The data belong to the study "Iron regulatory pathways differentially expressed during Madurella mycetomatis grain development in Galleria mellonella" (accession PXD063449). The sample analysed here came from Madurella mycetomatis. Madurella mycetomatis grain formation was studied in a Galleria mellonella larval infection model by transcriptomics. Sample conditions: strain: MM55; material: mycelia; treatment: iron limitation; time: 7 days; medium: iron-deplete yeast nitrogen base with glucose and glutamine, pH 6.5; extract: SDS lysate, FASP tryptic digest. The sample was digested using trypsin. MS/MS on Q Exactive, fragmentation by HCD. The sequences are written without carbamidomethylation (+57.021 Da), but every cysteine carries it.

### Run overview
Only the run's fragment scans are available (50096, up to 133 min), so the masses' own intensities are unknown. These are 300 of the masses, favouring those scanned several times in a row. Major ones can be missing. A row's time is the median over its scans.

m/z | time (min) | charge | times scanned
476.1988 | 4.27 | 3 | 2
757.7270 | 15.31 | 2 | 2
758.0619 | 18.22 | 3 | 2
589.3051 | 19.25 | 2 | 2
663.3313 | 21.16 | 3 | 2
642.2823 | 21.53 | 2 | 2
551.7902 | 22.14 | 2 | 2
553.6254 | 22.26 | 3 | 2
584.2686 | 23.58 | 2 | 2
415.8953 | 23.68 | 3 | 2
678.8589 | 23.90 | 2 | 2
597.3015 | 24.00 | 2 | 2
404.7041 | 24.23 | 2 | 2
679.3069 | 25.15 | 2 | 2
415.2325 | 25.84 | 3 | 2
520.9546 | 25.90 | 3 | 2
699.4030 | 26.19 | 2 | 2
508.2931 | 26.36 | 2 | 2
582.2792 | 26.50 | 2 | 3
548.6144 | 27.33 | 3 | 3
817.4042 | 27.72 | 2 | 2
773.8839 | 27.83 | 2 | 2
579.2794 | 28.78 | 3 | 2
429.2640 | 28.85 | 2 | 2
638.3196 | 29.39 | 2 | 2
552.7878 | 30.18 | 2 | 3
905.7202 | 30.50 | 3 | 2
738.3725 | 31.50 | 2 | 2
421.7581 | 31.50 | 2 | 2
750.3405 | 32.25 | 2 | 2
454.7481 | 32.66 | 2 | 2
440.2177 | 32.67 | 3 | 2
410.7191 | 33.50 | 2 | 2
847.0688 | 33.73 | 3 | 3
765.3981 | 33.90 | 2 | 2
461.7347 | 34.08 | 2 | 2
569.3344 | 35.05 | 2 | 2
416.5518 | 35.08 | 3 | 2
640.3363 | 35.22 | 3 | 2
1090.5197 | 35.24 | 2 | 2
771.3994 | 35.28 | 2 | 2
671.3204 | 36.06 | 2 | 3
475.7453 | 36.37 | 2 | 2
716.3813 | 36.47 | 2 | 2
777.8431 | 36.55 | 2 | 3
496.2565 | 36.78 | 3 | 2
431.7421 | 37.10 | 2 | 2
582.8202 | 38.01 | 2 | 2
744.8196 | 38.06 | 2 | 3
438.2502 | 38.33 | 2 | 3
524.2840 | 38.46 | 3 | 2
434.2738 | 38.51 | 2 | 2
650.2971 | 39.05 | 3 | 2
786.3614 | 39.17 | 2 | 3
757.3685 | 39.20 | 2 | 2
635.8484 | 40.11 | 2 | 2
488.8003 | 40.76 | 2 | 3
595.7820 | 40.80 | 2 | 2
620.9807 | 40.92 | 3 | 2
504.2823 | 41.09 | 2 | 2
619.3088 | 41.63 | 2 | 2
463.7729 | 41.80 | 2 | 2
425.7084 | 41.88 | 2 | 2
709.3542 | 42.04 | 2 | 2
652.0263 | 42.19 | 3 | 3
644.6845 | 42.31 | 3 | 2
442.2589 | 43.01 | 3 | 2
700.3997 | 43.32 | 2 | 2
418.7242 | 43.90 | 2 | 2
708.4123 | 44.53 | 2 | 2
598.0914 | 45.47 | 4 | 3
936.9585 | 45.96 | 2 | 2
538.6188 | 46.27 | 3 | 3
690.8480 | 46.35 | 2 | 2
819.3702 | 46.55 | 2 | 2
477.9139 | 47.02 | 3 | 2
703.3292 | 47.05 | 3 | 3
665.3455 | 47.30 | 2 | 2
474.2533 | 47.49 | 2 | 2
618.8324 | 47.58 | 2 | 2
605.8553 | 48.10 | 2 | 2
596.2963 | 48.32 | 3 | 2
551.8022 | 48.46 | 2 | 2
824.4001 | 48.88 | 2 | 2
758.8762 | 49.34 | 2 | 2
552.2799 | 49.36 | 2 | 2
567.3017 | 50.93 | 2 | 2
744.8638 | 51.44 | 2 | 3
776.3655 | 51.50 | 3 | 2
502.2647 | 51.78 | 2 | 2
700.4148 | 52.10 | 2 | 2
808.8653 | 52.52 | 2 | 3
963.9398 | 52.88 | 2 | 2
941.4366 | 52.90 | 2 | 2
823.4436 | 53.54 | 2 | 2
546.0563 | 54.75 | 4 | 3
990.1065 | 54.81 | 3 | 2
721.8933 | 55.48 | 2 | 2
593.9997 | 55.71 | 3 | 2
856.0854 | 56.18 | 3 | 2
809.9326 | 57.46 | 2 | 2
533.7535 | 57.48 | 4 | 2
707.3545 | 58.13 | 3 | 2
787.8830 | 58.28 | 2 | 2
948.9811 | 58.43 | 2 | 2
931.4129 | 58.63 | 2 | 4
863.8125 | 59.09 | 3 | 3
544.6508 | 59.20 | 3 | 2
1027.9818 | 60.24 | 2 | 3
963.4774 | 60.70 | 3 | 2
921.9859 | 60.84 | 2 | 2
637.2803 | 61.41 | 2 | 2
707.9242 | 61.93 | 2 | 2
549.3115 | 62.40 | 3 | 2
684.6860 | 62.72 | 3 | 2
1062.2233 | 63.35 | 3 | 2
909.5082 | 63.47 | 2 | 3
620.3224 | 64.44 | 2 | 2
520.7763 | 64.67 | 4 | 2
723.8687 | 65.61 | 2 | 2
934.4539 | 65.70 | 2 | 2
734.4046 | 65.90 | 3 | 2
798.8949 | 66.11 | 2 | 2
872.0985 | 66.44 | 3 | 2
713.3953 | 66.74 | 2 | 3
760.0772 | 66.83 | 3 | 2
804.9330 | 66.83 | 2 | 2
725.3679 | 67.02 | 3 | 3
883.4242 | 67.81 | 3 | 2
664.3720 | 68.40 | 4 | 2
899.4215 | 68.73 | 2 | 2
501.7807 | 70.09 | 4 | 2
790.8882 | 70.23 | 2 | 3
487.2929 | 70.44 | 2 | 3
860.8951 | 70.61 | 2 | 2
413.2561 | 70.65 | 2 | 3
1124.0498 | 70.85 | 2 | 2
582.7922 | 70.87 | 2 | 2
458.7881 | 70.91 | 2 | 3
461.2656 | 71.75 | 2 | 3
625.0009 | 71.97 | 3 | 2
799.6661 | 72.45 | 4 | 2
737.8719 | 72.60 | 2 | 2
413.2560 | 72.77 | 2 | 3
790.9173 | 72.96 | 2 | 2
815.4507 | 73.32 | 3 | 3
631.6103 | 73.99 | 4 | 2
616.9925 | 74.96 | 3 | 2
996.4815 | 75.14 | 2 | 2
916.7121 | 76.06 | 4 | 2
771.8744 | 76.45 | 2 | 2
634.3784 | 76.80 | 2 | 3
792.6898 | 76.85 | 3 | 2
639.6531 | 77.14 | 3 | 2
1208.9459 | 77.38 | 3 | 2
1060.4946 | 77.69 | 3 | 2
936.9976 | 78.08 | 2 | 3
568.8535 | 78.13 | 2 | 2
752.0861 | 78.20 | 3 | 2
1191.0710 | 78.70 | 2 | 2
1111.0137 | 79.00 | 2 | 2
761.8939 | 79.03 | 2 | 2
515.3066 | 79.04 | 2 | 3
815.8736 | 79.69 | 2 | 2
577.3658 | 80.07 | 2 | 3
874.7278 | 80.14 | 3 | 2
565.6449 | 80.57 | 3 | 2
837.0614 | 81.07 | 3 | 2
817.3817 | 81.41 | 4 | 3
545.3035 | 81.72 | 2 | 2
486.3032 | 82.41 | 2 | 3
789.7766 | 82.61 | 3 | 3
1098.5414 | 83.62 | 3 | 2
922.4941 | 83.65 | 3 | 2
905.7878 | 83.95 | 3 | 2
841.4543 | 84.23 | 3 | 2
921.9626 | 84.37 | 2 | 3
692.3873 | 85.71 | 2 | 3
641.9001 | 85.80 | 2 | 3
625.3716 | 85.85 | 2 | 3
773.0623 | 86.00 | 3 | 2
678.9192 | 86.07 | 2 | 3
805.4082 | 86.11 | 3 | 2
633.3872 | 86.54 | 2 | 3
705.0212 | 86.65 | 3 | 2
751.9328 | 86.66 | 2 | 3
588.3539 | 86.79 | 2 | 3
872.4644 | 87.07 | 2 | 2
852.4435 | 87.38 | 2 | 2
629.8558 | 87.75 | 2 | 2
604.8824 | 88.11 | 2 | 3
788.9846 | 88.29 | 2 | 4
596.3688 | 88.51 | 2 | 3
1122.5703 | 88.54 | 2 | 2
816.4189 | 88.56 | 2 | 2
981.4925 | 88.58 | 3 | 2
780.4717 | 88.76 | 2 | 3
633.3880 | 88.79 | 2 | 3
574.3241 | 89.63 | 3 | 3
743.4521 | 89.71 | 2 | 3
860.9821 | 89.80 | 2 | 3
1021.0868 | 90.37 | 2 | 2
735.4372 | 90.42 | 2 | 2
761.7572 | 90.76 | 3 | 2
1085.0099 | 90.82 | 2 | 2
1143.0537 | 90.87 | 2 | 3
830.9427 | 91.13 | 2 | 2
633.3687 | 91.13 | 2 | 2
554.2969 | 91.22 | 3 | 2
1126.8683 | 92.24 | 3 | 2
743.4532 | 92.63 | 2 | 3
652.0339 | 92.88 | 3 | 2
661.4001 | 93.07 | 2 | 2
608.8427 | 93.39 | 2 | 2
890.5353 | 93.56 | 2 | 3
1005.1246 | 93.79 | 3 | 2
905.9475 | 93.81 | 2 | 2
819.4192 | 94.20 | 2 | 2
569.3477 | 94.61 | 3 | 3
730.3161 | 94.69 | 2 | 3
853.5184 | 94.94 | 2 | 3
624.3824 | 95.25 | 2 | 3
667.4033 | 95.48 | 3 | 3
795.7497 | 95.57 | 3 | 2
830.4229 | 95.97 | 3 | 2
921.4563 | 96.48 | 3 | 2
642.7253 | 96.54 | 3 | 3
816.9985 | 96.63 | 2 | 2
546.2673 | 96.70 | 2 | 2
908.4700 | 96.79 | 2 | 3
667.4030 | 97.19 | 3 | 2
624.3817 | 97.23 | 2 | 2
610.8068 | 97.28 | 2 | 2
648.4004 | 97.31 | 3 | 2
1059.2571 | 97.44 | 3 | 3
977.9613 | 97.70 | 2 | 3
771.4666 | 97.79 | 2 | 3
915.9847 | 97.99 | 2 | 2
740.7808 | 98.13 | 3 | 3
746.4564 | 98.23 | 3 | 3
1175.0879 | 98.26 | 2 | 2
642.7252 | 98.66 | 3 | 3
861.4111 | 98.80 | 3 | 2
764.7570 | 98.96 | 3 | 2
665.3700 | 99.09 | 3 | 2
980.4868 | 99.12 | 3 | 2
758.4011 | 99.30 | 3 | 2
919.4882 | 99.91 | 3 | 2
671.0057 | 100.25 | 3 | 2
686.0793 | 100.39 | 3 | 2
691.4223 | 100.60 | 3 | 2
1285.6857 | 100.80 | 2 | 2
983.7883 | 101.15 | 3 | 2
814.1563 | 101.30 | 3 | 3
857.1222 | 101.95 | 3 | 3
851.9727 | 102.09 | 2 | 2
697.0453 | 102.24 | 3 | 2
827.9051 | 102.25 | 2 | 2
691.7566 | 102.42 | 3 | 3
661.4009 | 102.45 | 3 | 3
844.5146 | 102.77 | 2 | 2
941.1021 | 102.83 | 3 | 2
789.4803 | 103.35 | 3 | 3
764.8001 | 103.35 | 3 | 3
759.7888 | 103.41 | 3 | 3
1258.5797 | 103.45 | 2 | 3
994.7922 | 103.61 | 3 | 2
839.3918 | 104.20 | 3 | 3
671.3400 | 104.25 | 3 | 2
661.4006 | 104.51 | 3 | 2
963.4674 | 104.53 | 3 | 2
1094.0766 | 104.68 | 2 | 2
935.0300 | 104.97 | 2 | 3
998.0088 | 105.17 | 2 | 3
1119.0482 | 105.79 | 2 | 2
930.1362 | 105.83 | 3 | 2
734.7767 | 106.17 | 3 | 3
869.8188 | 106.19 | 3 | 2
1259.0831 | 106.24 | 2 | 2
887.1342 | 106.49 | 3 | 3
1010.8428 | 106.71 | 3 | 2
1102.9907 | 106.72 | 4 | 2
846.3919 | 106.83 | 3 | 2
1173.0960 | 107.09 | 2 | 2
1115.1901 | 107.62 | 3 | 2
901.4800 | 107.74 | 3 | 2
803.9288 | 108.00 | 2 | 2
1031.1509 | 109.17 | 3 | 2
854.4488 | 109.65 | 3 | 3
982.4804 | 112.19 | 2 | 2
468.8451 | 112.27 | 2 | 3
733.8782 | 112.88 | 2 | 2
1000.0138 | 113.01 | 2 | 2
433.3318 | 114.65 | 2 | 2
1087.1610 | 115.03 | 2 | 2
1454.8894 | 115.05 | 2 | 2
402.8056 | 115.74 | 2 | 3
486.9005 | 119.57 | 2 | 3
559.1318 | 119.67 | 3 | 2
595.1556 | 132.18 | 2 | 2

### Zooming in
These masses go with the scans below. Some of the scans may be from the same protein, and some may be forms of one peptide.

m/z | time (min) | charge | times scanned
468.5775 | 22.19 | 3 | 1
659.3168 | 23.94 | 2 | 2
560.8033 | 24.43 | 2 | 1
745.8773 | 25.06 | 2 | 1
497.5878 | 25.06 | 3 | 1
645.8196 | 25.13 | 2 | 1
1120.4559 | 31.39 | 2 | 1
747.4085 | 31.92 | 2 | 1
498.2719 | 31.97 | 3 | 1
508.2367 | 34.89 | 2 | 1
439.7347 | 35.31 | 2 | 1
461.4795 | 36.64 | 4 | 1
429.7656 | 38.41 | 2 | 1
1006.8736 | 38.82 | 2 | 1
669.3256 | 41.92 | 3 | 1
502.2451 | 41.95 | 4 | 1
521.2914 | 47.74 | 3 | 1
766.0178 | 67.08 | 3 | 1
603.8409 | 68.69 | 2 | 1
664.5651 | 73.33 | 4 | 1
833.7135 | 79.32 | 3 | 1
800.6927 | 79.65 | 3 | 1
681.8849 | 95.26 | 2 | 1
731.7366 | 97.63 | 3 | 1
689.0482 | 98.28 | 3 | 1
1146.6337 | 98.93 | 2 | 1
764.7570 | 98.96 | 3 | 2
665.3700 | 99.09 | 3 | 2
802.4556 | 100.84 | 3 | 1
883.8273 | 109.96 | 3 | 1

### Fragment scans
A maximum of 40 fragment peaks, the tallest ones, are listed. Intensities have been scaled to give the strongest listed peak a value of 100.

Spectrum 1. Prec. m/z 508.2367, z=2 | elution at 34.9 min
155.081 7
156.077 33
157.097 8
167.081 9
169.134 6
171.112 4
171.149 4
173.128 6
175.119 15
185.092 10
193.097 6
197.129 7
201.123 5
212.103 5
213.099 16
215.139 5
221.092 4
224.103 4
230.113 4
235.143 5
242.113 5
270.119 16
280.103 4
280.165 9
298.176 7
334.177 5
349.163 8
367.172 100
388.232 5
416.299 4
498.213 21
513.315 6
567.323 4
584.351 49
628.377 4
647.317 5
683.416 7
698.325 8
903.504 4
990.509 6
Plausible peptides:
1) YGPSLMPGGH (confidence 99%)
From: 6-phosphogluconate dehydrogenase, decarboxylating (MMYC01_202866, A0A175W9A6)
Assignments:
  155.08 internal GP
  156.08 y1
  157.10 internal PS-CO
  167.08 internal PS-H2O
  173.13 internal SL-CO
  185.09 internal PS
  193.10 a2
  201.12 internal SL
  212.10 internal PGG
  213.10 y2
  221.09 b2
  224.10 internal GPS-H2O
  242.11 internal GPS
  270.12 y3
  280.17 internal PSL-H2O
  298.18 internal PSL
  349.16 y4-H2O
  367.17 y4
  498.21 y5
  698.33 y7

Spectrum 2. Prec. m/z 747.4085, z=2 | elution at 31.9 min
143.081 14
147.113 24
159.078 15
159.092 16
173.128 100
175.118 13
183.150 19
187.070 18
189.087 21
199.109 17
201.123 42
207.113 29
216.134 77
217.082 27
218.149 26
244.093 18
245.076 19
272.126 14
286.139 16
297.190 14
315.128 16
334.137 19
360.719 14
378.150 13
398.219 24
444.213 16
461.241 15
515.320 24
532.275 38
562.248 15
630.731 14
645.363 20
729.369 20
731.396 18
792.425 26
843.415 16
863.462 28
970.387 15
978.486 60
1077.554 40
Plausible peptides:
1) TVSKVDAFLANEAK with an M+1 precursor (confidence 99%)
From: 6-phosphogluconate dehydrogenase, decarboxylating (MMYC01_202866, A0A175W9A6)
Assignments:
  147.11 y1
  159.08 internal DA-CO
  173.13 a2
  187.07 internal DA
  201.12 b2
  216.13 internal SK
  218.15 y2
  244.09 internal NE
  286.14 internal VDA
  315.13 internal ANE
  334.14 internal DAF
  444.21 y4-NH3
  461.24 y4
  515.32 b5
  532.28 y5
  645.36 y6
  792.43 y7
  863.46 y8
  978.49 y9
  1077.55 y10

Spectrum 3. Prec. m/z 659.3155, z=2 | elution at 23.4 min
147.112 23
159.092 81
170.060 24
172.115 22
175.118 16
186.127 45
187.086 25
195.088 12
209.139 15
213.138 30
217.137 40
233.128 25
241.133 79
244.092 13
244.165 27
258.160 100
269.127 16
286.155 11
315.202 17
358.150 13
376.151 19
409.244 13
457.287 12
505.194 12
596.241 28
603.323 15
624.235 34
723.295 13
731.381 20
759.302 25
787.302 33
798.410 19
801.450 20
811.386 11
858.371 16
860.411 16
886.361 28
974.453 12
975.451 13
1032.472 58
Plausible peptides:
1) WVGDEGAGHYVK (confidence 99%)
From: 6-phosphogluconate dehydrogenase, decarboxylating (MMYC01_202866, A0A175W9A6)
Assignments:
  147.11 y1
  159.09 immonium W
  258.16 a2
  286.16 b2
  358.15 internal GHY
  409.24 y3
  603.32 y5
  731.38 y7
  975.45 y9
  1032.47 y10

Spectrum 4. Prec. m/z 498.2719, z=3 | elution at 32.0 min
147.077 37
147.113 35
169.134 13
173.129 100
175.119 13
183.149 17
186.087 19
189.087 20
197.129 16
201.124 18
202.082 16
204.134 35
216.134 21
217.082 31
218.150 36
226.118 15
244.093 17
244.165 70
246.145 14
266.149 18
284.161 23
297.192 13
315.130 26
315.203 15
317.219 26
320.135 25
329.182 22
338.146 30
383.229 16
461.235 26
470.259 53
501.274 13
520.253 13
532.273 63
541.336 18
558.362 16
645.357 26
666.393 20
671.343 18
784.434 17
Plausible peptides:
1) TVSKVDAFLANEAK (confidence 90%)
From: 6-phosphogluconate dehydrogenase, decarboxylating (MMYC01_202866, A0A175W9A6)
Assignments:
  147.11 y1
  173.13 a2
  201.12 b2
  218.15 y2
  297.19 internal VSK-H2O
  315.13 internal ANE
  315.20 internal VSK
  329.18 y3-H2O
  461.24 y4
  532.27 y5
  645.36 y6

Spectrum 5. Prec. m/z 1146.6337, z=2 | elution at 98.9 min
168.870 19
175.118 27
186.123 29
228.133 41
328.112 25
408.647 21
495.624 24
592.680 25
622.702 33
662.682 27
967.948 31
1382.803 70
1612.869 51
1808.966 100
Plausible peptides:
1) VQAGKPVDDWIETLLPLLER (confidence 90%)
From: 6-phosphogluconate dehydrogenase, decarboxylating (MMYC01_202866, A0A175W9A6)
Assignments:
  175.12 y1
  186.12 internal GK
  228.13 b2
  1382.80 y11
  1612.87 y13
  1808.97 y15

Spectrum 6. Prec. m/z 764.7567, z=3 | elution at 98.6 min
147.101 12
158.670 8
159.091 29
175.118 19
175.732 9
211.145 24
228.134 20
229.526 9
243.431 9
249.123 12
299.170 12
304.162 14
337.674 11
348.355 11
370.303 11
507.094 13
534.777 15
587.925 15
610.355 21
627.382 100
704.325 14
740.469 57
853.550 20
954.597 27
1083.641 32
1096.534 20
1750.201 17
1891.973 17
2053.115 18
Plausible peptides:
1) VQAGKPVDDWIETLLPLLER (confidence 99%)
From: 6-phosphogluconate dehydrogenase, decarboxylating (MMYC01_202866, A0A175W9A6)
Assignments:
  159.09 immonium W
  175.12 y1
  211.15 internal LP
  228.13 b2
  299.17 b3
  304.16 y2
  610.36 y5-NH3
  627.38 y5
  740.47 y6
  853.55 y7
  954.60 y8
  1083.64 y9
  1096.53 b10

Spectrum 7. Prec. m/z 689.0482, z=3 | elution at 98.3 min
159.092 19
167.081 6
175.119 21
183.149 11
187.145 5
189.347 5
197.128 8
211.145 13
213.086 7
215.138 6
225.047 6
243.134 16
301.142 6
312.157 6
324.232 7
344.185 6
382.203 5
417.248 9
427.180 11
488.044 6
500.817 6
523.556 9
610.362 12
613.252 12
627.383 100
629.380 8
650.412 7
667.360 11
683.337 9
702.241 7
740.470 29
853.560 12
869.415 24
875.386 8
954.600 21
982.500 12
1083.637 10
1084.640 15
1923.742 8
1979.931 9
Against scan 6, the neutral mass is about 227.13 Da lighter. Recurring here: scan 6's y1, y5, y6, y8 and y9. Moved by the same mass: scan 6's b10 to 869.42 (b8 here).
Plausible peptides:
1) AGKPVDDWIETLLPLLER (confidence 99%)
From: 6-phosphogluconate dehydrogenase, decarboxylating (MMYC01_202866, A0A175W9A6)
Assignments:
  159.09 immonium W
  175.12 y1
  183.15 internal LP-CO
  187.15 internal TL-CO
  197.13 internal PV
  211.15 internal LP
  215.14 internal TL
  243.13 internal IE
  312.16 internal PVD
  417.25 y3
  427.18 internal PVDD
  610.36 y5-NH3
  627.38 y5
  683.34 b7
  740.47 y6
  869.42 b8
  954.60 y8
  982.50 b9
  1083.64 y9

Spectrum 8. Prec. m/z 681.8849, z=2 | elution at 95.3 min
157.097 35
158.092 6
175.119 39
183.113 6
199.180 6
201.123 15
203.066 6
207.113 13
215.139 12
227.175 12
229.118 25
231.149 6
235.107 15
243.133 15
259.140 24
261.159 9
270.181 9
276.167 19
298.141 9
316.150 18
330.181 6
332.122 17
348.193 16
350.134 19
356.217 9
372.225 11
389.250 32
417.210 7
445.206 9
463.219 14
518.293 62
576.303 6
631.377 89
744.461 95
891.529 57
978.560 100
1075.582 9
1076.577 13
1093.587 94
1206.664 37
Plausible peptides:
1) GVLDSFLIEITR (confidence 99%)
From: 6-phosphogluconate dehydrogenase, decarboxylating (MMYC01_202866, A0A175W9A6)
Assignments:
  157.10 b2
  158.09 y1-NH3
  175.12 y1
  199.18 internal LI-CO
  201.12 internal LD-CO
  203.07 internal DS
  207.11 internal SF-CO
  215.14 internal IT
  227.18 internal LI
  229.12 internal LD
  235.11 internal SF
  243.13 internal IE
  259.14 y2-NH3
  261.16 internal FL
  270.18 b3
  276.17 y2
  298.14 internal LDS-H2O
  316.15 internal LDS
  330.18 internal SFL-H2O
  332.12 internal DSF-H2O
  348.19 internal SFL
  350.13 internal DSF
  356.22 internal LIE
  372.23 y3-NH3
  389.25 y3
  463.22 internal LDSF
  518.29 y4
  631.38 y5
  744.46 y6
  891.53 y7
  978.56 y8
  1075.58 y9-H2O
  1093.59 y9
  1206.66 y10

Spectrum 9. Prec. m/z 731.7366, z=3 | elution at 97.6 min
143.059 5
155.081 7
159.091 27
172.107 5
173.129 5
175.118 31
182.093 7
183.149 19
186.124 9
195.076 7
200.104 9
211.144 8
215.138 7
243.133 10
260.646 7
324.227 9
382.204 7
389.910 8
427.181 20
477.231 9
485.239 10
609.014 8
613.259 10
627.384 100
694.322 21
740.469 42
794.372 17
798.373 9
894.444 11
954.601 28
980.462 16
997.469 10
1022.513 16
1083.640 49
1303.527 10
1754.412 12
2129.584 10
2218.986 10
Against scan 6, this peptide measures about 99.06 Da lighter. Recurring here: that scan's y1, y5, y6, y8 and y9. Moved by the same mass: scan 6's b3 to 200.10 (b2 here), b10 to 997.47 (b9 here).
Plausible peptides:
1) QAGKPVDDWIETLLPLLER (confidence 90%)
From: 6-phosphogluconate dehydrogenase, decarboxylating (MMYC01_202866, A0A175W9A6)
Assignments:
  159.09 immonium W
  172.11 a2
  175.12 y1
  182.09 b2-H2O
  183.15 internal LP-CO
  186.12 internal GK
  200.10 b2
  211.14 internal LP
  215.14 internal TL
  243.13 internal IE
  324.23 internal LLP
  427.18 internal PVDD
  613.26 internal PVDDW
  627.38 y5
  740.47 y6
  794.37 b8-NH3
  954.60 y8
  997.47 b9
  1083.64 y9

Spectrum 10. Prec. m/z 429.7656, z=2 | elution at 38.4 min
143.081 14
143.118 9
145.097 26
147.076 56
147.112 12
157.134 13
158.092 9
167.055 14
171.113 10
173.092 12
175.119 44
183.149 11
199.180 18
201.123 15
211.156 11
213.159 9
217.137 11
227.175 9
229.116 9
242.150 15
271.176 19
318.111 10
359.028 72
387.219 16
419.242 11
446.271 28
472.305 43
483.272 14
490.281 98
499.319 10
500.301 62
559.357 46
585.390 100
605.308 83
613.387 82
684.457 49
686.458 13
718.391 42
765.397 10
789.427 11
Plausible peptides:
1) RVMLLVQ (confidence 90%)
From: 6-phosphogluconate dehydrogenase, decarboxylating (MMYC01_202866, A0A175W9A6)
Assignments:
  147.08 y1
  229.12 y2-NH3
  387.22 b3
  472.31 y4
  483.27 b4-NH3
  500.30 b4
  585.39 a5
  613.39 b5

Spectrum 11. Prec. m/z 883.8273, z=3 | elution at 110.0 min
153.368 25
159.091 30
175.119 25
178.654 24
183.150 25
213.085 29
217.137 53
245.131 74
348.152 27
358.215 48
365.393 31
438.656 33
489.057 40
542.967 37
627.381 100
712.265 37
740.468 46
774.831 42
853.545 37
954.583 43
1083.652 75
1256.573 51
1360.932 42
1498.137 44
Compared with scan 6, the neutral mass is about 357.21 Da heavier. The peaks in common include that scan's y1, y5, y6, y7, y8 and y9.
Plausible peptides:
1) MLLVQAGKPVDDWIETLLPLLER (confidence 90%)
From: 6-phosphogluconate dehydrogenase, decarboxylating (MMYC01_202866, A0A175W9A6)
Assignments:
  159.09 immonium W
  175.12 y1
  217.14 a2
  245.13 b2
  358.22 b3
  627.38 y5
  740.47 y6
  853.55 y7
  954.58 y8
  1083.65 y9

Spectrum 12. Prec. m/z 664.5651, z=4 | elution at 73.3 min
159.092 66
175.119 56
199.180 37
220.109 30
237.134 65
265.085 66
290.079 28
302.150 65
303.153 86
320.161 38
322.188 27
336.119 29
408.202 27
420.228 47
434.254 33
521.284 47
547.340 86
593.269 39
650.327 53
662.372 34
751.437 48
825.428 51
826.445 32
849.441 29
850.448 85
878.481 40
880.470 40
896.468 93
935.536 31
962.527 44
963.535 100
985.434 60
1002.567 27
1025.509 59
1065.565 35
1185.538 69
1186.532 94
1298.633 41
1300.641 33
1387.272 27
Plausible peptides:
1) VHNGIEYGDMQLICEAYDIMKR (confidence 99%)
From: 6-phosphogluconate dehydrogenase, decarboxylating (MMYC01_202866, A0A175W9A6)
Assignments:
  175.12 y1
  237.13 b2
  290.08 internal CE
  336.12 internal YGD
  408.20 b4
  434.25 y3
  521.28 b5
  547.34 y4
  593.27 y9²⁺
  650.33 b6
  662.37 y5
  825.43 y6
  896.47 y7
  985.43 b9
  1025.51 y8
  1185.54 y9
  1186.53 y9 iso1
  1298.63 y10

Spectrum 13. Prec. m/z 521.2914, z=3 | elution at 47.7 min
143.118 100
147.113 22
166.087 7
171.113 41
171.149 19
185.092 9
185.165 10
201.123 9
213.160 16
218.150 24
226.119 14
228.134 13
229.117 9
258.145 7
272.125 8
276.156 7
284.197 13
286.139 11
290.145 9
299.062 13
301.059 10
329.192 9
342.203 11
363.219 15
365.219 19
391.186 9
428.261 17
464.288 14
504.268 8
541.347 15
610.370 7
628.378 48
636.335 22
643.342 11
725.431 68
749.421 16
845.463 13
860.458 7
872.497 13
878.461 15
Plausible peptides:
1) GLGLTNKEIGDVFAK (confidence 99%)
From: 6-phosphogluconate dehydrogenase, decarboxylating (MMYC01_202866, A0A175W9A6)
Assignments:
  143.12 a2
  147.11 y1
  171.11 b2
  201.12 y2-NH3
  218.15 y2
  228.13 b3
  258.15 internal KE
  272.13 internal GDV
  284.20 internal LGL
  286.14 internal IGD
  365.22 y3
  464.29 y4
  636.34 y6
  749.42 y7
  860.46 y8-H2O
  878.46 y8

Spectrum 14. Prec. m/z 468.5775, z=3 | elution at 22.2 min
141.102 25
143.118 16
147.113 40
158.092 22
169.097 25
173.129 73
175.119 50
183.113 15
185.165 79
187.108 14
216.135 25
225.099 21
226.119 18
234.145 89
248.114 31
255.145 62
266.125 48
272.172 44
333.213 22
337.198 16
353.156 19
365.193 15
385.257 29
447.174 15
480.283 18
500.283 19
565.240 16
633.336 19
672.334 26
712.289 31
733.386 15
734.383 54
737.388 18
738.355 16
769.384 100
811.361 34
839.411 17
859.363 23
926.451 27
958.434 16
Plausible peptides:
1) IVGAHSTEEFVSK (confidence 99%)
From: 6-phosphogluconate dehydrogenase, decarboxylating (MMYC01_202866, A0A175W9A6)
Assignments:
  147.11 y1
  185.17 a2
  216.14 y2-H2O
  234.15 y2
  266.13 internal GAH
  333.21 y3
  353.16 internal GAHS
  365.19 internal VGAH
  447.17 internal STEE
  480.28 y4
  738.36 y6
  839.41 y7
  926.45 y8

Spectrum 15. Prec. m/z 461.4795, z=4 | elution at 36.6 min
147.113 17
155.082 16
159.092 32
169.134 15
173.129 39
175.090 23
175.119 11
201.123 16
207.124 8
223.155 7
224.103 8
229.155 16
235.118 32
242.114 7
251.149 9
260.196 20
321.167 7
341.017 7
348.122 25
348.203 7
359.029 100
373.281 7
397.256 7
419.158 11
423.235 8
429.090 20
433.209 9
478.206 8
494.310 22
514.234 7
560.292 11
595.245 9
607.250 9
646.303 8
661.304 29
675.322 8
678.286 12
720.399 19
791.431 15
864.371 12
Plausible peptides:
1) GPSLMPGGHEEAWPHIK (confidence 90%)
From: 6-phosphogluconate dehydrogenase, decarboxylating (MMYC01_202866, A0A175W9A6)
Assignments:
  147.11 y1
  155.08 b2
  159.09 immonium W
  224.10 b3-H2O
  242.11 b3
  251.15 y6³⁺
  260.20 y2
  348.20 internal PHI
  397.26 y3
  478.21 internal PGGHE
  494.31 y4
  607.25 internal PGGHEE

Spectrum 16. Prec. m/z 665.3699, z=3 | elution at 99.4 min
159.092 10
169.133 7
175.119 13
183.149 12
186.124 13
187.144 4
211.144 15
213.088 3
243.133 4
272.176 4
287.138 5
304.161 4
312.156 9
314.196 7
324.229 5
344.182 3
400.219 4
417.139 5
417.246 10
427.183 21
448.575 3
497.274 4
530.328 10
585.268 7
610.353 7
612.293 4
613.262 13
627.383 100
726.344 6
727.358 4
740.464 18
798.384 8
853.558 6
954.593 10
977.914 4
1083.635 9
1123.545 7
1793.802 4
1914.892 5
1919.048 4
Against scan 7, this peptide measures about 71.03 Da lighter. The peaks in common include that scan's y1, y3, y5, y6, y8 and y9. Shifted by that mass: that scan's b7 to 612.29 (b6 here), b8 to 798.38 (b7 here).
Plausible peptides:
1) GKPVDDWIETLLPLLER (confidence 99%)
From: 6-phosphogluconate dehydrogenase, decarboxylating (MMYC01_202866, A0A175W9A6)
Assignments:
  159.09 immonium W
  175.12 y1
  183.15 internal LP-CO
  186.12 b2
  211.14 internal LP
  243.13 internal IE
  287.14 y2-NH3
  304.16 y2
  312.16 internal PVD
  314.20 y5²⁺
  324.23 internal LLP
  344.18 internal IET
  400.22 y3-NH3
  417.14 internal DDW
  417.25 y3
  427.18 internal PVDD
  497.27 b5
  530.33 y4
  610.35 y5-NH3
  612.29 b6
  613.26 internal PVDDW
  627.38 y5
  726.34 internal PVDDWI
  740.46 y6
  798.38 b7
  853.56 y7
  954.59 y8
  1083.64 y9
  1123.55 b10-H2O
  1919.05 y16-H2O

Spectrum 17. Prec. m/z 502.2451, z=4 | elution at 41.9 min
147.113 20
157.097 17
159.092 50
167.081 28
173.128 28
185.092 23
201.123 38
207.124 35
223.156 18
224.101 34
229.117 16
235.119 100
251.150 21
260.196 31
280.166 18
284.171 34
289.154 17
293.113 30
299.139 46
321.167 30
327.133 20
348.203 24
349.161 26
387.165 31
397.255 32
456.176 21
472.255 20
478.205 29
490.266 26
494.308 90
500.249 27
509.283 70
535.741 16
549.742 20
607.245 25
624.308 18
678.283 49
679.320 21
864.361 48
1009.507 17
Relative to scan 15, the neutral mass is about 163.06 Da heavier. Shared peaks include scan 15's y1, y2, y3 and y4.
Plausible peptides:
1) YGPSLMPGGHEEAWPHIK (confidence 90%)
From: 6-phosphogluconate dehydrogenase, decarboxylating (MMYC01_202866, A0A175W9A6)
Assignments:
  147.11 y1
  159.09 immonium W
  260.20 y2
  348.20 internal PHI
  349.16 internal PGGH
  387.17 b4-H2O
  397.26 y3
  478.21 internal PGGHE
  494.31 y4
  500.25 b5-H2O
  607.25 internal PGGHEE
  1009.51 y8

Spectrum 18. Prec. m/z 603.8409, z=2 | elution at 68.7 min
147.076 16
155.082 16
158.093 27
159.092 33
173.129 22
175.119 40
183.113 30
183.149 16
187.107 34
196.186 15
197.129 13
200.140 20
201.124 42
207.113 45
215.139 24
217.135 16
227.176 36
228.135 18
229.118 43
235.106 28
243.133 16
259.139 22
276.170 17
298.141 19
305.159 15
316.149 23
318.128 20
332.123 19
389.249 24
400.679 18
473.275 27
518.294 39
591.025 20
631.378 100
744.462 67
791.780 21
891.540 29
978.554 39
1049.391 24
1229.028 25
Against scan 8, this peptide measures about 156.09 Da lighter. Recurring here: that scan's y1, y2, y3, y4, y5, y6, y7 and y8.
Plausible peptides:
1) LDSFLIEITR (confidence 99%)
From: 6-phosphogluconate dehydrogenase, decarboxylating (MMYC01_202866, A0A175W9A6)
Assignments:
  158.09 y1-NH3
  175.12 y1
  197.13 internal IT-H2O
  201.12 a2
  207.11 internal SF-CO
  215.14 internal IT
  227.18 internal LI
  229.12 b2
  235.11 internal SF
  243.13 internal IE
  259.14 y2-NH3
  276.17 y2
  298.14 b3-H2O
  316.15 b3
  389.25 y3
  518.29 y4
  631.38 y5
  744.46 y6
  891.54 y7
  978.55 y8

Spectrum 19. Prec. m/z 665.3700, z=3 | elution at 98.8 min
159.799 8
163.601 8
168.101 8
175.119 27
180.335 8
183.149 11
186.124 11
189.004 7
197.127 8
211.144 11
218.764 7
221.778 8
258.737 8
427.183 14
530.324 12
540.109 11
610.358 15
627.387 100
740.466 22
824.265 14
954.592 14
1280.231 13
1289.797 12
The same precursor as scan 16. Recurring here: scan 16's b2, y1, y4, y5, y6 and y8.
Plausible peptides:
1) GKPVDDWIETLLPLLER (confidence 90%)
From: 6-phosphogluconate dehydrogenase, decarboxylating (MMYC01_202866, A0A175W9A6)
Assignments:
  175.12 y1
  183.15 internal LP-CO
  186.12 b2
  197.13 internal PV
  211.14 internal LP
  427.18 internal PVDD
  530.32 y4
  610.36 y5-NH3
  627.39 y5
  740.47 y6
  954.59 y8

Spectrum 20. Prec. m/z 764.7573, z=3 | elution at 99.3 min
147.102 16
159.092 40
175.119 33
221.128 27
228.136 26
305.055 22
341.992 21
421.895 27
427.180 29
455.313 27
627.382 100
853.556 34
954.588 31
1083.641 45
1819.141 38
The same precursor as scan 6. Recurring here: scan 6's b2, y1, y5, y7, y8 and y9.
Plausible peptides:
1) VQAGKPVDDWIETLLPLLER (confidence 90%)
From: 6-phosphogluconate dehydrogenase, decarboxylating (MMYC01_202866, A0A175W9A6)
Assignments:
  159.09 immonium W
  175.12 y1
  228.14 b2
  427.18 internal PVDD
  627.38 y5
  853.56 y7
  954.59 y8
  1083.64 y9

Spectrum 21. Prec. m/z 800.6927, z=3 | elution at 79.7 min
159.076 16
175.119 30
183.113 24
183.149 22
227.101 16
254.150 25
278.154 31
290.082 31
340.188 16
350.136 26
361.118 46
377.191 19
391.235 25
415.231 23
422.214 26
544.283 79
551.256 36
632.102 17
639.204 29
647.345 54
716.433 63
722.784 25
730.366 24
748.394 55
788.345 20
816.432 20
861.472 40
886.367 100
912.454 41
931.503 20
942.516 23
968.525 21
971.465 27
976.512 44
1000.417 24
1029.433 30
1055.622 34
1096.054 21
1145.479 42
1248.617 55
Plausible peptides:
1) HNGIEYGDMQLICEAYDIMK (confidence 90%)
From: 6-phosphogluconate dehydrogenase, decarboxylating (MMYC01_202866, A0A175W9A6)
Assignments:
  278.15 y2
  350.14 internal EYG
  361.12 internal CEA
  391.24 y3
  422.21 b4
  551.26 b5
  886.37 b8
  1029.43 y8
  1145.48 b10

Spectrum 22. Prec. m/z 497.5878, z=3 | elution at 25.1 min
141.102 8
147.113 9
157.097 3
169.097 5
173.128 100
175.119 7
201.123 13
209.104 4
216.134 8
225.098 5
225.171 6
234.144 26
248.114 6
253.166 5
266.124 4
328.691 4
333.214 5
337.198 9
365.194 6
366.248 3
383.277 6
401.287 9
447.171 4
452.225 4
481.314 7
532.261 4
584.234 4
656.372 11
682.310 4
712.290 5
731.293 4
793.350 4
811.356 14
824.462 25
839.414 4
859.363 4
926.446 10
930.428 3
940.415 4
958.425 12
Against scan 14, the neutral mass is about 87.03 Da heavier. The peaks in common include scan 14's y1, y2, y3, y7 and y8.
Plausible peptides:
1) SIVGAHSTEEFVSK (confidence 99%)
From: 6-phosphogluconate dehydrogenase, decarboxylating (MMYC01_202866, A0A175W9A6)
Assignments:
  147.11 y1
  157.10 internal VG
  173.13 a2
  201.12 b2
  209.10 internal AH
  216.13 y2-H2O
  225.10 internal HS
  234.14 y2
  266.12 internal GAH
  333.21 y3
  365.19 internal VGAH
  447.17 internal STEE
  532.26 y9²⁺
  839.41 y7
  926.45 y8

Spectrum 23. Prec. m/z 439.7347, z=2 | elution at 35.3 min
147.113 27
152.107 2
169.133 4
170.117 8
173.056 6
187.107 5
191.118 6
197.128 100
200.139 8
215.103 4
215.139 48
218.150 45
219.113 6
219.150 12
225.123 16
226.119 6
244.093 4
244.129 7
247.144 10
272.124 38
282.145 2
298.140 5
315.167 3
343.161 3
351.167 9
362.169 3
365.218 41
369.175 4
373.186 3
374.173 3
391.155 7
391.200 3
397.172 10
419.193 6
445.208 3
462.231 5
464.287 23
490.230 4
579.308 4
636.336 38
Compared with scan 13, this peptide measures about 683.40 Da lighter. Shared peaks include that scan's y1, y2, y3, y4 and y6.
Plausible peptides:
1) EIGDVFAK (confidence 99%)
From: 6-phosphogluconate dehydrogenase, decarboxylating (MMYC01_202866, A0A175W9A6)
Assignments:
  147.11 y1
  173.06 internal GD
  187.11 internal DV-CO
  191.12 internal FA-CO
  200.14 y2-H2O
  215.10 internal DV
  215.14 a2
  218.15 y2
  219.11 internal FA
  219.15 internal VF-CO
  225.12 b2-H2O
  247.14 internal VF
  272.12 internal GDV
  282.15 b3-H2O
  362.17 internal DVF
  365.22 y3
  397.17 b4-H2O
  419.19 internal GDVF
  464.29 y4
  579.31 y5
  636.34 y6

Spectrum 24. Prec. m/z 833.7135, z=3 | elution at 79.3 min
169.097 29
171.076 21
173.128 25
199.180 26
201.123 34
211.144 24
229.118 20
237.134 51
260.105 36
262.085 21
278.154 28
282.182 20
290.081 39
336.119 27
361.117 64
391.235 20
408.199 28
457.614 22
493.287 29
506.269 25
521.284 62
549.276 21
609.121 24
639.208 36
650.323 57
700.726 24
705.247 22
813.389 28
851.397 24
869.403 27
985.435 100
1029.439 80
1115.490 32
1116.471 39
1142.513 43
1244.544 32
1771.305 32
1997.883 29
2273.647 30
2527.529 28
Relative to scan 21, this peptide measures about 99.06 Da heavier. Shared peaks include scan 21's y2, y3 and y8. Shifted by that mass: scan 21's b4 to 521.28 (b5 here), b5 to 650.32 (b6 here), b8 to 985.44 (b9 here), b10 to 1244.54 (b11 here).
Plausible peptides:
1) VHNGIEYGDMQLICEAYDIMK (confidence 99%)
From: 6-phosphogluconate dehydrogenase, decarboxylating (MMYC01_202866, A0A175W9A6)
Assignments:
  201.12 internal DI-CO
  229.12 internal DI
  237.13 b2
  260.11 internal MQ
  262.09 internal CE-CO
  278.15 y2
  290.08 internal CE
  336.12 internal YGD
  361.12 internal CEA
  391.24 y3
  408.20 b4
  493.29 a5
  506.27 y4
  521.28 b5
  650.32 b6
  813.39 b7
  851.40 y7-H2O
  869.40 y7
  985.44 b9
  1029.44 y8
  1116.47 b10
  1142.51 y9
  1244.54 b11

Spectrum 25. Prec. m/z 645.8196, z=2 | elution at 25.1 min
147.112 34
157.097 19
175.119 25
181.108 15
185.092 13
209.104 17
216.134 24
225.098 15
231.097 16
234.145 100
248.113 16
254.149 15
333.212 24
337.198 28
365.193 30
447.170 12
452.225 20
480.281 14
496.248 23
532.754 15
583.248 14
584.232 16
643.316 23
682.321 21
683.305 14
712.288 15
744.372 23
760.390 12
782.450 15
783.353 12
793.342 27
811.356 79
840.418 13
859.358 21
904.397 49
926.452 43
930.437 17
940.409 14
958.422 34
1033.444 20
Relative to scan 14, the neutral mass is about 113.09 Da lighter. Shared peaks include that scan's y1, y2, y3, y4 and y8.
Plausible peptides:
1) VGAHSTEEFVSK (confidence 99%)
From: 6-phosphogluconate dehydrogenase, decarboxylating (MMYC01_202866, A0A175W9A6)
Assignments:
  147.11 y1
  157.10 b2
  181.11 internal AH-CO
  209.10 internal AH
  216.13 y2-H2O
  225.10 internal HS
  231.10 internal TE
  234.15 y2
  333.21 y3
  337.20 a4
  365.19 b4
  447.17 internal STEE
  452.23 b5
  480.28 y4
  682.32 b7
  793.34 b8-H2O
  811.36 b8
  926.45 y8
  940.41 b9-H2O
  958.42 b9

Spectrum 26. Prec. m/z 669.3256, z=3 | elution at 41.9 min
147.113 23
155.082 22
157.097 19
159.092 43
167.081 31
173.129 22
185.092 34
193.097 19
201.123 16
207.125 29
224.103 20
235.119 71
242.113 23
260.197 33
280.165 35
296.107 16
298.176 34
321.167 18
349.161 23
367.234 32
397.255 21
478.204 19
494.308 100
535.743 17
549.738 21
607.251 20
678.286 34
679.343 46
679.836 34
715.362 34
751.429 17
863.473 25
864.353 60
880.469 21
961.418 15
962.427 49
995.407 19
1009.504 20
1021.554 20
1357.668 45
Same neutral mass as scan 17, at another charge and at about the same time. Shared peaks include that scan's y1, y2, y3, y4 and y8.
Plausible peptides:
1) YGPSLMPGGHEEAWPHIK (confidence 90%)
From: 6-phosphogluconate dehydrogenase, decarboxylating (MMYC01_202866, A0A175W9A6)
Assignments:
  147.11 y1
  159.09 immonium W
  193.10 a2
  224.10 internal GPS-H2O
  242.11 internal GPS
  260.20 y2
  280.17 internal PSL-H2O
  298.18 internal PSL
  349.16 internal PGGH
  397.26 y3
  478.20 internal PGGHE
  494.31 y4
  607.25 internal PGGHEE
  679.34 y12²⁺
  751.43 y6
  880.47 y7
  1009.50 y8
  1357.67 y12

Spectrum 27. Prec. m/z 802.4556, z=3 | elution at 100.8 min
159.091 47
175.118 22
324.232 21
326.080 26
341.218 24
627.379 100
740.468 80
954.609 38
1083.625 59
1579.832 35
Against scan 20, this peptide measures about 113.09 Da heavier. Shared peaks include that scan's y1, y5, y8 and y9.
Plausible peptides:
1) LVQAGKPVDDWIETLLPLLER (confidence 90%)
From: 6-phosphogluconate dehydrogenase, decarboxylating (MMYC01_202866, A0A175W9A6)
Assignments:
  159.09 immonium W
  175.12 y1
  341.22 b3
  627.38 y5
  740.47 y6
  954.61 y8
  1083.63 y9

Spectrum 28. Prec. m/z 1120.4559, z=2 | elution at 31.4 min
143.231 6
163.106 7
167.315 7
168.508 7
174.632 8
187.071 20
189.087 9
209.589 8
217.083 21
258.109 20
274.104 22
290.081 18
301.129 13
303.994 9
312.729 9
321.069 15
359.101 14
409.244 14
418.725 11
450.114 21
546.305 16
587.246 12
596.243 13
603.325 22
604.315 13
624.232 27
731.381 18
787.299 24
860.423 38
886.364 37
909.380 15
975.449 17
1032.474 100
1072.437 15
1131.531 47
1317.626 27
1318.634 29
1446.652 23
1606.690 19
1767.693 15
Relative to scan 3, this peptide measures about 922.28 Da heavier. Shared peaks include that scan's y3, y5, y7, y9 and y10.
Plausible peptides:
1) SEGEACCEWVGDEGAGHYVK (confidence 99%)
From: 6-phosphogluconate dehydrogenase, decarboxylating (MMYC01_202866, A0A175W9A6)
Assignments:
  187.07 internal EG
  189.09 a2
  217.08 b2
  258.11 internal GEA
  274.10 b3
  290.08 internal CE
  301.13 internal HY
  321.07 internal CC
  409.24 y3
  450.11 internal CCE
  546.31 y4
  603.33 y5
  731.38 y7
  860.42 y8
  975.45 y9
  1032.47 y10
  1131.53 y11
  1317.63 y12
  1318.63 y12 iso1
  1446.65 y13
  1606.69 y14

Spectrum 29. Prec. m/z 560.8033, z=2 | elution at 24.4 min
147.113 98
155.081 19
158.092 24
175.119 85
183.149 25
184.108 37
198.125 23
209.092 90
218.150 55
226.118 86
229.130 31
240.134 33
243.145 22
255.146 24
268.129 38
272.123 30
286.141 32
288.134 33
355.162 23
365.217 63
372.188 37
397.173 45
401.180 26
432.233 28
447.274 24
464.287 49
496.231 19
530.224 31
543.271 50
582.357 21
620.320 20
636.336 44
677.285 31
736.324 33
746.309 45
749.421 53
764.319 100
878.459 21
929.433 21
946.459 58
Against scan 23, this peptide measures about 242.14 Da heavier. Recurring here: scan 23's y1, y2, y3, y4 and y6.
Plausible peptides:
1) NKEIGDVFAK (confidence 99%)
From: 6-phosphogluconate dehydrogenase, decarboxylating (MMYC01_202866, A0A175W9A6)
Assignments:
  147.11 y1
  218.15 y2
  226.12 b2-NH3
  243.15 b2
  272.12 internal GDV
  286.14 internal IGD
  355.16 b3-NH3
  365.22 y3
  372.19 b3
  464.29 y4
  636.34 y6
  749.42 y7
  878.46 y8

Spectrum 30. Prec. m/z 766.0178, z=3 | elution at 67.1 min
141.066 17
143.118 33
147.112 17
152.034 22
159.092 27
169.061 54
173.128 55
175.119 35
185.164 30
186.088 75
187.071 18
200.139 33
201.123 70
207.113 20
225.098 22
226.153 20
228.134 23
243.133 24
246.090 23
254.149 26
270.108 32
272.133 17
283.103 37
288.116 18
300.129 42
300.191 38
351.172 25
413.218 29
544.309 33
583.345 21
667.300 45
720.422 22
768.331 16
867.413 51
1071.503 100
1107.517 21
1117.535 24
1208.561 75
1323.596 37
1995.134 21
Plausible peptides:
1) GQNLIMNMADHGFTVCAFNR (confidence 90%)
From: 6-phosphogluconate dehydrogenase, decarboxylating (MMYC01_202866, A0A175W9A6)
Assignments:
  169.06 b2-NH3
  173.13 internal TV-CO
  175.12 y1
  186.09 b2
  187.07 internal AD
  200.14 internal NL-CO
  201.12 internal TV
  228.13 internal NL
  246.09 internal MN
  272.13 a3
  283.10 b3-NH3
  300.13 b3
  413.22 b4
  667.30 y5
  867.41 y7
  1071.50 y9
  1208.56 y10
  1323.60 y11

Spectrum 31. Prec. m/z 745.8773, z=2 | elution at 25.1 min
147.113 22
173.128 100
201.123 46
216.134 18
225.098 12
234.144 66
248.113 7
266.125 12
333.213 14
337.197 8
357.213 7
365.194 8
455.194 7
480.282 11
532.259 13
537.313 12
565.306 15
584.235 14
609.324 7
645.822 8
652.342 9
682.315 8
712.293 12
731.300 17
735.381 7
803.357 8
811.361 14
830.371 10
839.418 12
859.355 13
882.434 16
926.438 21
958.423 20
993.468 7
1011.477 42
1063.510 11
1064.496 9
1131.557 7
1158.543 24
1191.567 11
Same neutral mass as scan 22, in a different charge state and at about the same time. Shared peaks include scan 22's b2, y1, y2, y3, y7, y8 and y9²⁺.
Plausible peptides:
1) SIVGAHSTEEFVSK (confidence 99%)
From: 6-phosphogluconate dehydrogenase, decarboxylating (MMYC01_202866, A0A175W9A6)
Assignments:
  147.11 y1
  173.13 a2
  201.12 b2
  216.13 y2-H2O
  225.10 internal HS
  234.14 y2
  266.13 internal GAH
  333.21 y3
  357.21 b4
  365.19 internal VGAH
  480.28 y4
  532.26 y9²⁺
  537.31 a6
  565.31 b6
  609.32 y5
  645.82 y12²⁺
  652.34 b7
  735.38 b8-H2O
  839.42 y7
  882.43 b9
  926.44 y8
  993.47 b10-H2O
  1011.48 b10
  1063.51 y9
  1158.54 b11
  1191.57 y11

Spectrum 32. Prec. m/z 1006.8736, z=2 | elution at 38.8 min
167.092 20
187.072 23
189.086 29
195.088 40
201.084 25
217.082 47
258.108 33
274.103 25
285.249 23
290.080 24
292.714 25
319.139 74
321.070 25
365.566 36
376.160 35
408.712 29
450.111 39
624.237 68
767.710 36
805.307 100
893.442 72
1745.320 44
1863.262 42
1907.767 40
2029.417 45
Relative to scan 28, the neutral mass is about 227.16 Da lighter. The peaks in common include scan 28's b2 and b3. Shifted by that mass: scan 28's y4 to 319.14 (y2 here), y5 to 376.16 (y3 here), y10 to 805.31 (y8 here).
Plausible peptides:
1) SEGEACCEWVGDEGAGHY (confidence 90%)
From: 6-phosphogluconate dehydrogenase, decarboxylating (MMYC01_202866, A0A175W9A6)
Assignments:
  189.09 a2
  217.08 b2
  258.11 internal GEA
  274.10 b3
  319.14 y2
  376.16 y3
  450.11 internal CCE
  805.31 y8

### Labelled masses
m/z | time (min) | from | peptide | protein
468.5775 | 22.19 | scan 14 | IVGAHSTEEFVSK | 6-phosphogluconate dehydrogenase, decarboxylating (A0A175W9A6)
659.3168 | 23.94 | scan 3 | WVGDEGAGHYVK | 6-phosphogluconate dehydrogenase, decarboxylating (A0A175W9A6)
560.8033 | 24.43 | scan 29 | NKEIGDVFAK | 6-phosphogluconate dehydrogenase, decarboxylating (A0A175W9A6)
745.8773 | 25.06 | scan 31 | SIVGAHSTEEFVSK | 6-phosphogluconate dehydrogenase, decarboxylating (A0A175W9A6)
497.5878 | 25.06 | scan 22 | SIVGAHSTEEFVSK | 6-phosphogluconate dehydrogenase, decarboxylating (A0A175W9A6)
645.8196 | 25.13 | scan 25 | VGAHSTEEFVSK | 6-phosphogluconate dehydrogenase, decarboxylating (A0A175W9A6)
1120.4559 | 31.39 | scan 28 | SEGEACCEWVGDEGAGHYVK | 6-phosphogluconate dehydrogenase, decarboxylating (A0A175W9A6)
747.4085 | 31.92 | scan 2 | TVSKVDAFLANEAK with an M+1 precursor | 6-phosphogluconate dehydrogenase, decarboxylating (A0A175W9A6)
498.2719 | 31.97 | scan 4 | TVSKVDAFLANEAK | 6-phosphogluconate dehydrogenase, decarboxylating (A0A175W9A6)
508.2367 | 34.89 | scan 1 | YGPSLMPGGH | 6-phosphogluconate dehydrogenase, decarboxylating (A0A175W9A6)
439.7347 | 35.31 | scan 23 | EIGDVFAK | 6-phosphogluconate dehydrogenase, decarboxylating (A0A175W9A6)
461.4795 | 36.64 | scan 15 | GPSLMPGGHEEAWPHIK | 6-phosphogluconate dehydrogenase, decarboxylating (A0A175W9A6)
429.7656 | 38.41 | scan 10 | RVMLLVQ | 6-phosphogluconate dehydrogenase, decarboxylating (A0A175W9A6)
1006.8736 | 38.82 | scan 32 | SEGEACCEWVGDEGAGHY | 6-phosphogluconate dehydrogenase, decarboxylating (A0A175W9A6)
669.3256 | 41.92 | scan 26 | YGPSLMPGGHEEAWPHIK | 6-phosphogluconate dehydrogenase, decarboxylating (A0A175W9A6)
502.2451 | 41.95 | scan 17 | YGPSLMPGGHEEAWPHIK | 6-phosphogluconate dehydrogenase, decarboxylating (A0A175W9A6)
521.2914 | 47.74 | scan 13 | GLGLTNKEIGDVFAK | 6-phosphogluconate dehydrogenase, decarboxylating (A0A175W9A6)
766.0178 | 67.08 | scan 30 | GQNLIMNMADHGFTVCAFNR | 6-phosphogluconate dehydrogenase, decarboxylating (A0A175W9A6)
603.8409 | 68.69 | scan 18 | LDSFLIEITR | 6-phosphogluconate dehydrogenase, decarboxylating (A0A175W9A6)
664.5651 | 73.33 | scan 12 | VHNGIEYGDMQLICEAYDIMKR | 6-phosphogluconate dehydrogenase, decarboxylating (A0A175W9A6)
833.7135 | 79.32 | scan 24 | VHNGIEYGDMQLICEAYDIMK | 6-phosphogluconate dehydrogenase, decarboxylating (A0A175W9A6)
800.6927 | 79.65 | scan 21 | HNGIEYGDMQLICEAYDIMK | 6-phosphogluconate dehydrogenase, decarboxylating (A0A175W9A6)
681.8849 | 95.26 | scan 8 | GVLDSFLIEITR | 6-phosphogluconate dehydrogenase, decarboxylating (A0A175W9A6)
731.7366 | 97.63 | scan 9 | QAGKPVDDWIETLLPLLER | 6-phosphogluconate dehydrogenase, decarboxylating (A0A175W9A6)
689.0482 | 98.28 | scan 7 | AGKPVDDWIETLLPLLER | 6-phosphogluconate dehydrogenase, decarboxylating (A0A175W9A6)
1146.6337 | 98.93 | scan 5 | VQAGKPVDDWIETLLPLLER | 6-phosphogluconate dehydrogenase, decarboxylating (A0A175W9A6)
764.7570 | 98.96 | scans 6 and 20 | VQAGKPVDDWIETLLPLLER | 6-phosphogluconate dehydrogenase, decarboxylating (A0A175W9A6)
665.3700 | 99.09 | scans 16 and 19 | GKPVDDWIETLLPLLER | 6-phosphogluconate dehydrogenase, decarboxylating (A0A175W9A6)
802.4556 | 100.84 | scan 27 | LVQAGKPVDDWIETLLPLLER | 6-phosphogluconate dehydrogenase, decarboxylating (A0A175W9A6)
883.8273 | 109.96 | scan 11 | MLLVQAGKPVDDWIETLLPLLER | 6-phosphogluconate dehydrogenase, decarboxylating (A0A175W9A6)

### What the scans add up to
- Scans 1, 2, 3, 4, 5, 6, 7, 8, 9, 10, 11, 12, 13, 14, 15, 16, 17, 18, 19, 20, 21, 22, 23, 24, 25, 26, 27, 28, 29, 30, 31 and 32: 26 peptides of 6-phosphogluconate dehydrogenase, decarboxylating (MMYC01_202866, A0A175W9A6). These scans cover residues 44-77, 80-93, 99-123, 166-183, 193-212, 214-250 and 254-265 of its 519 residues.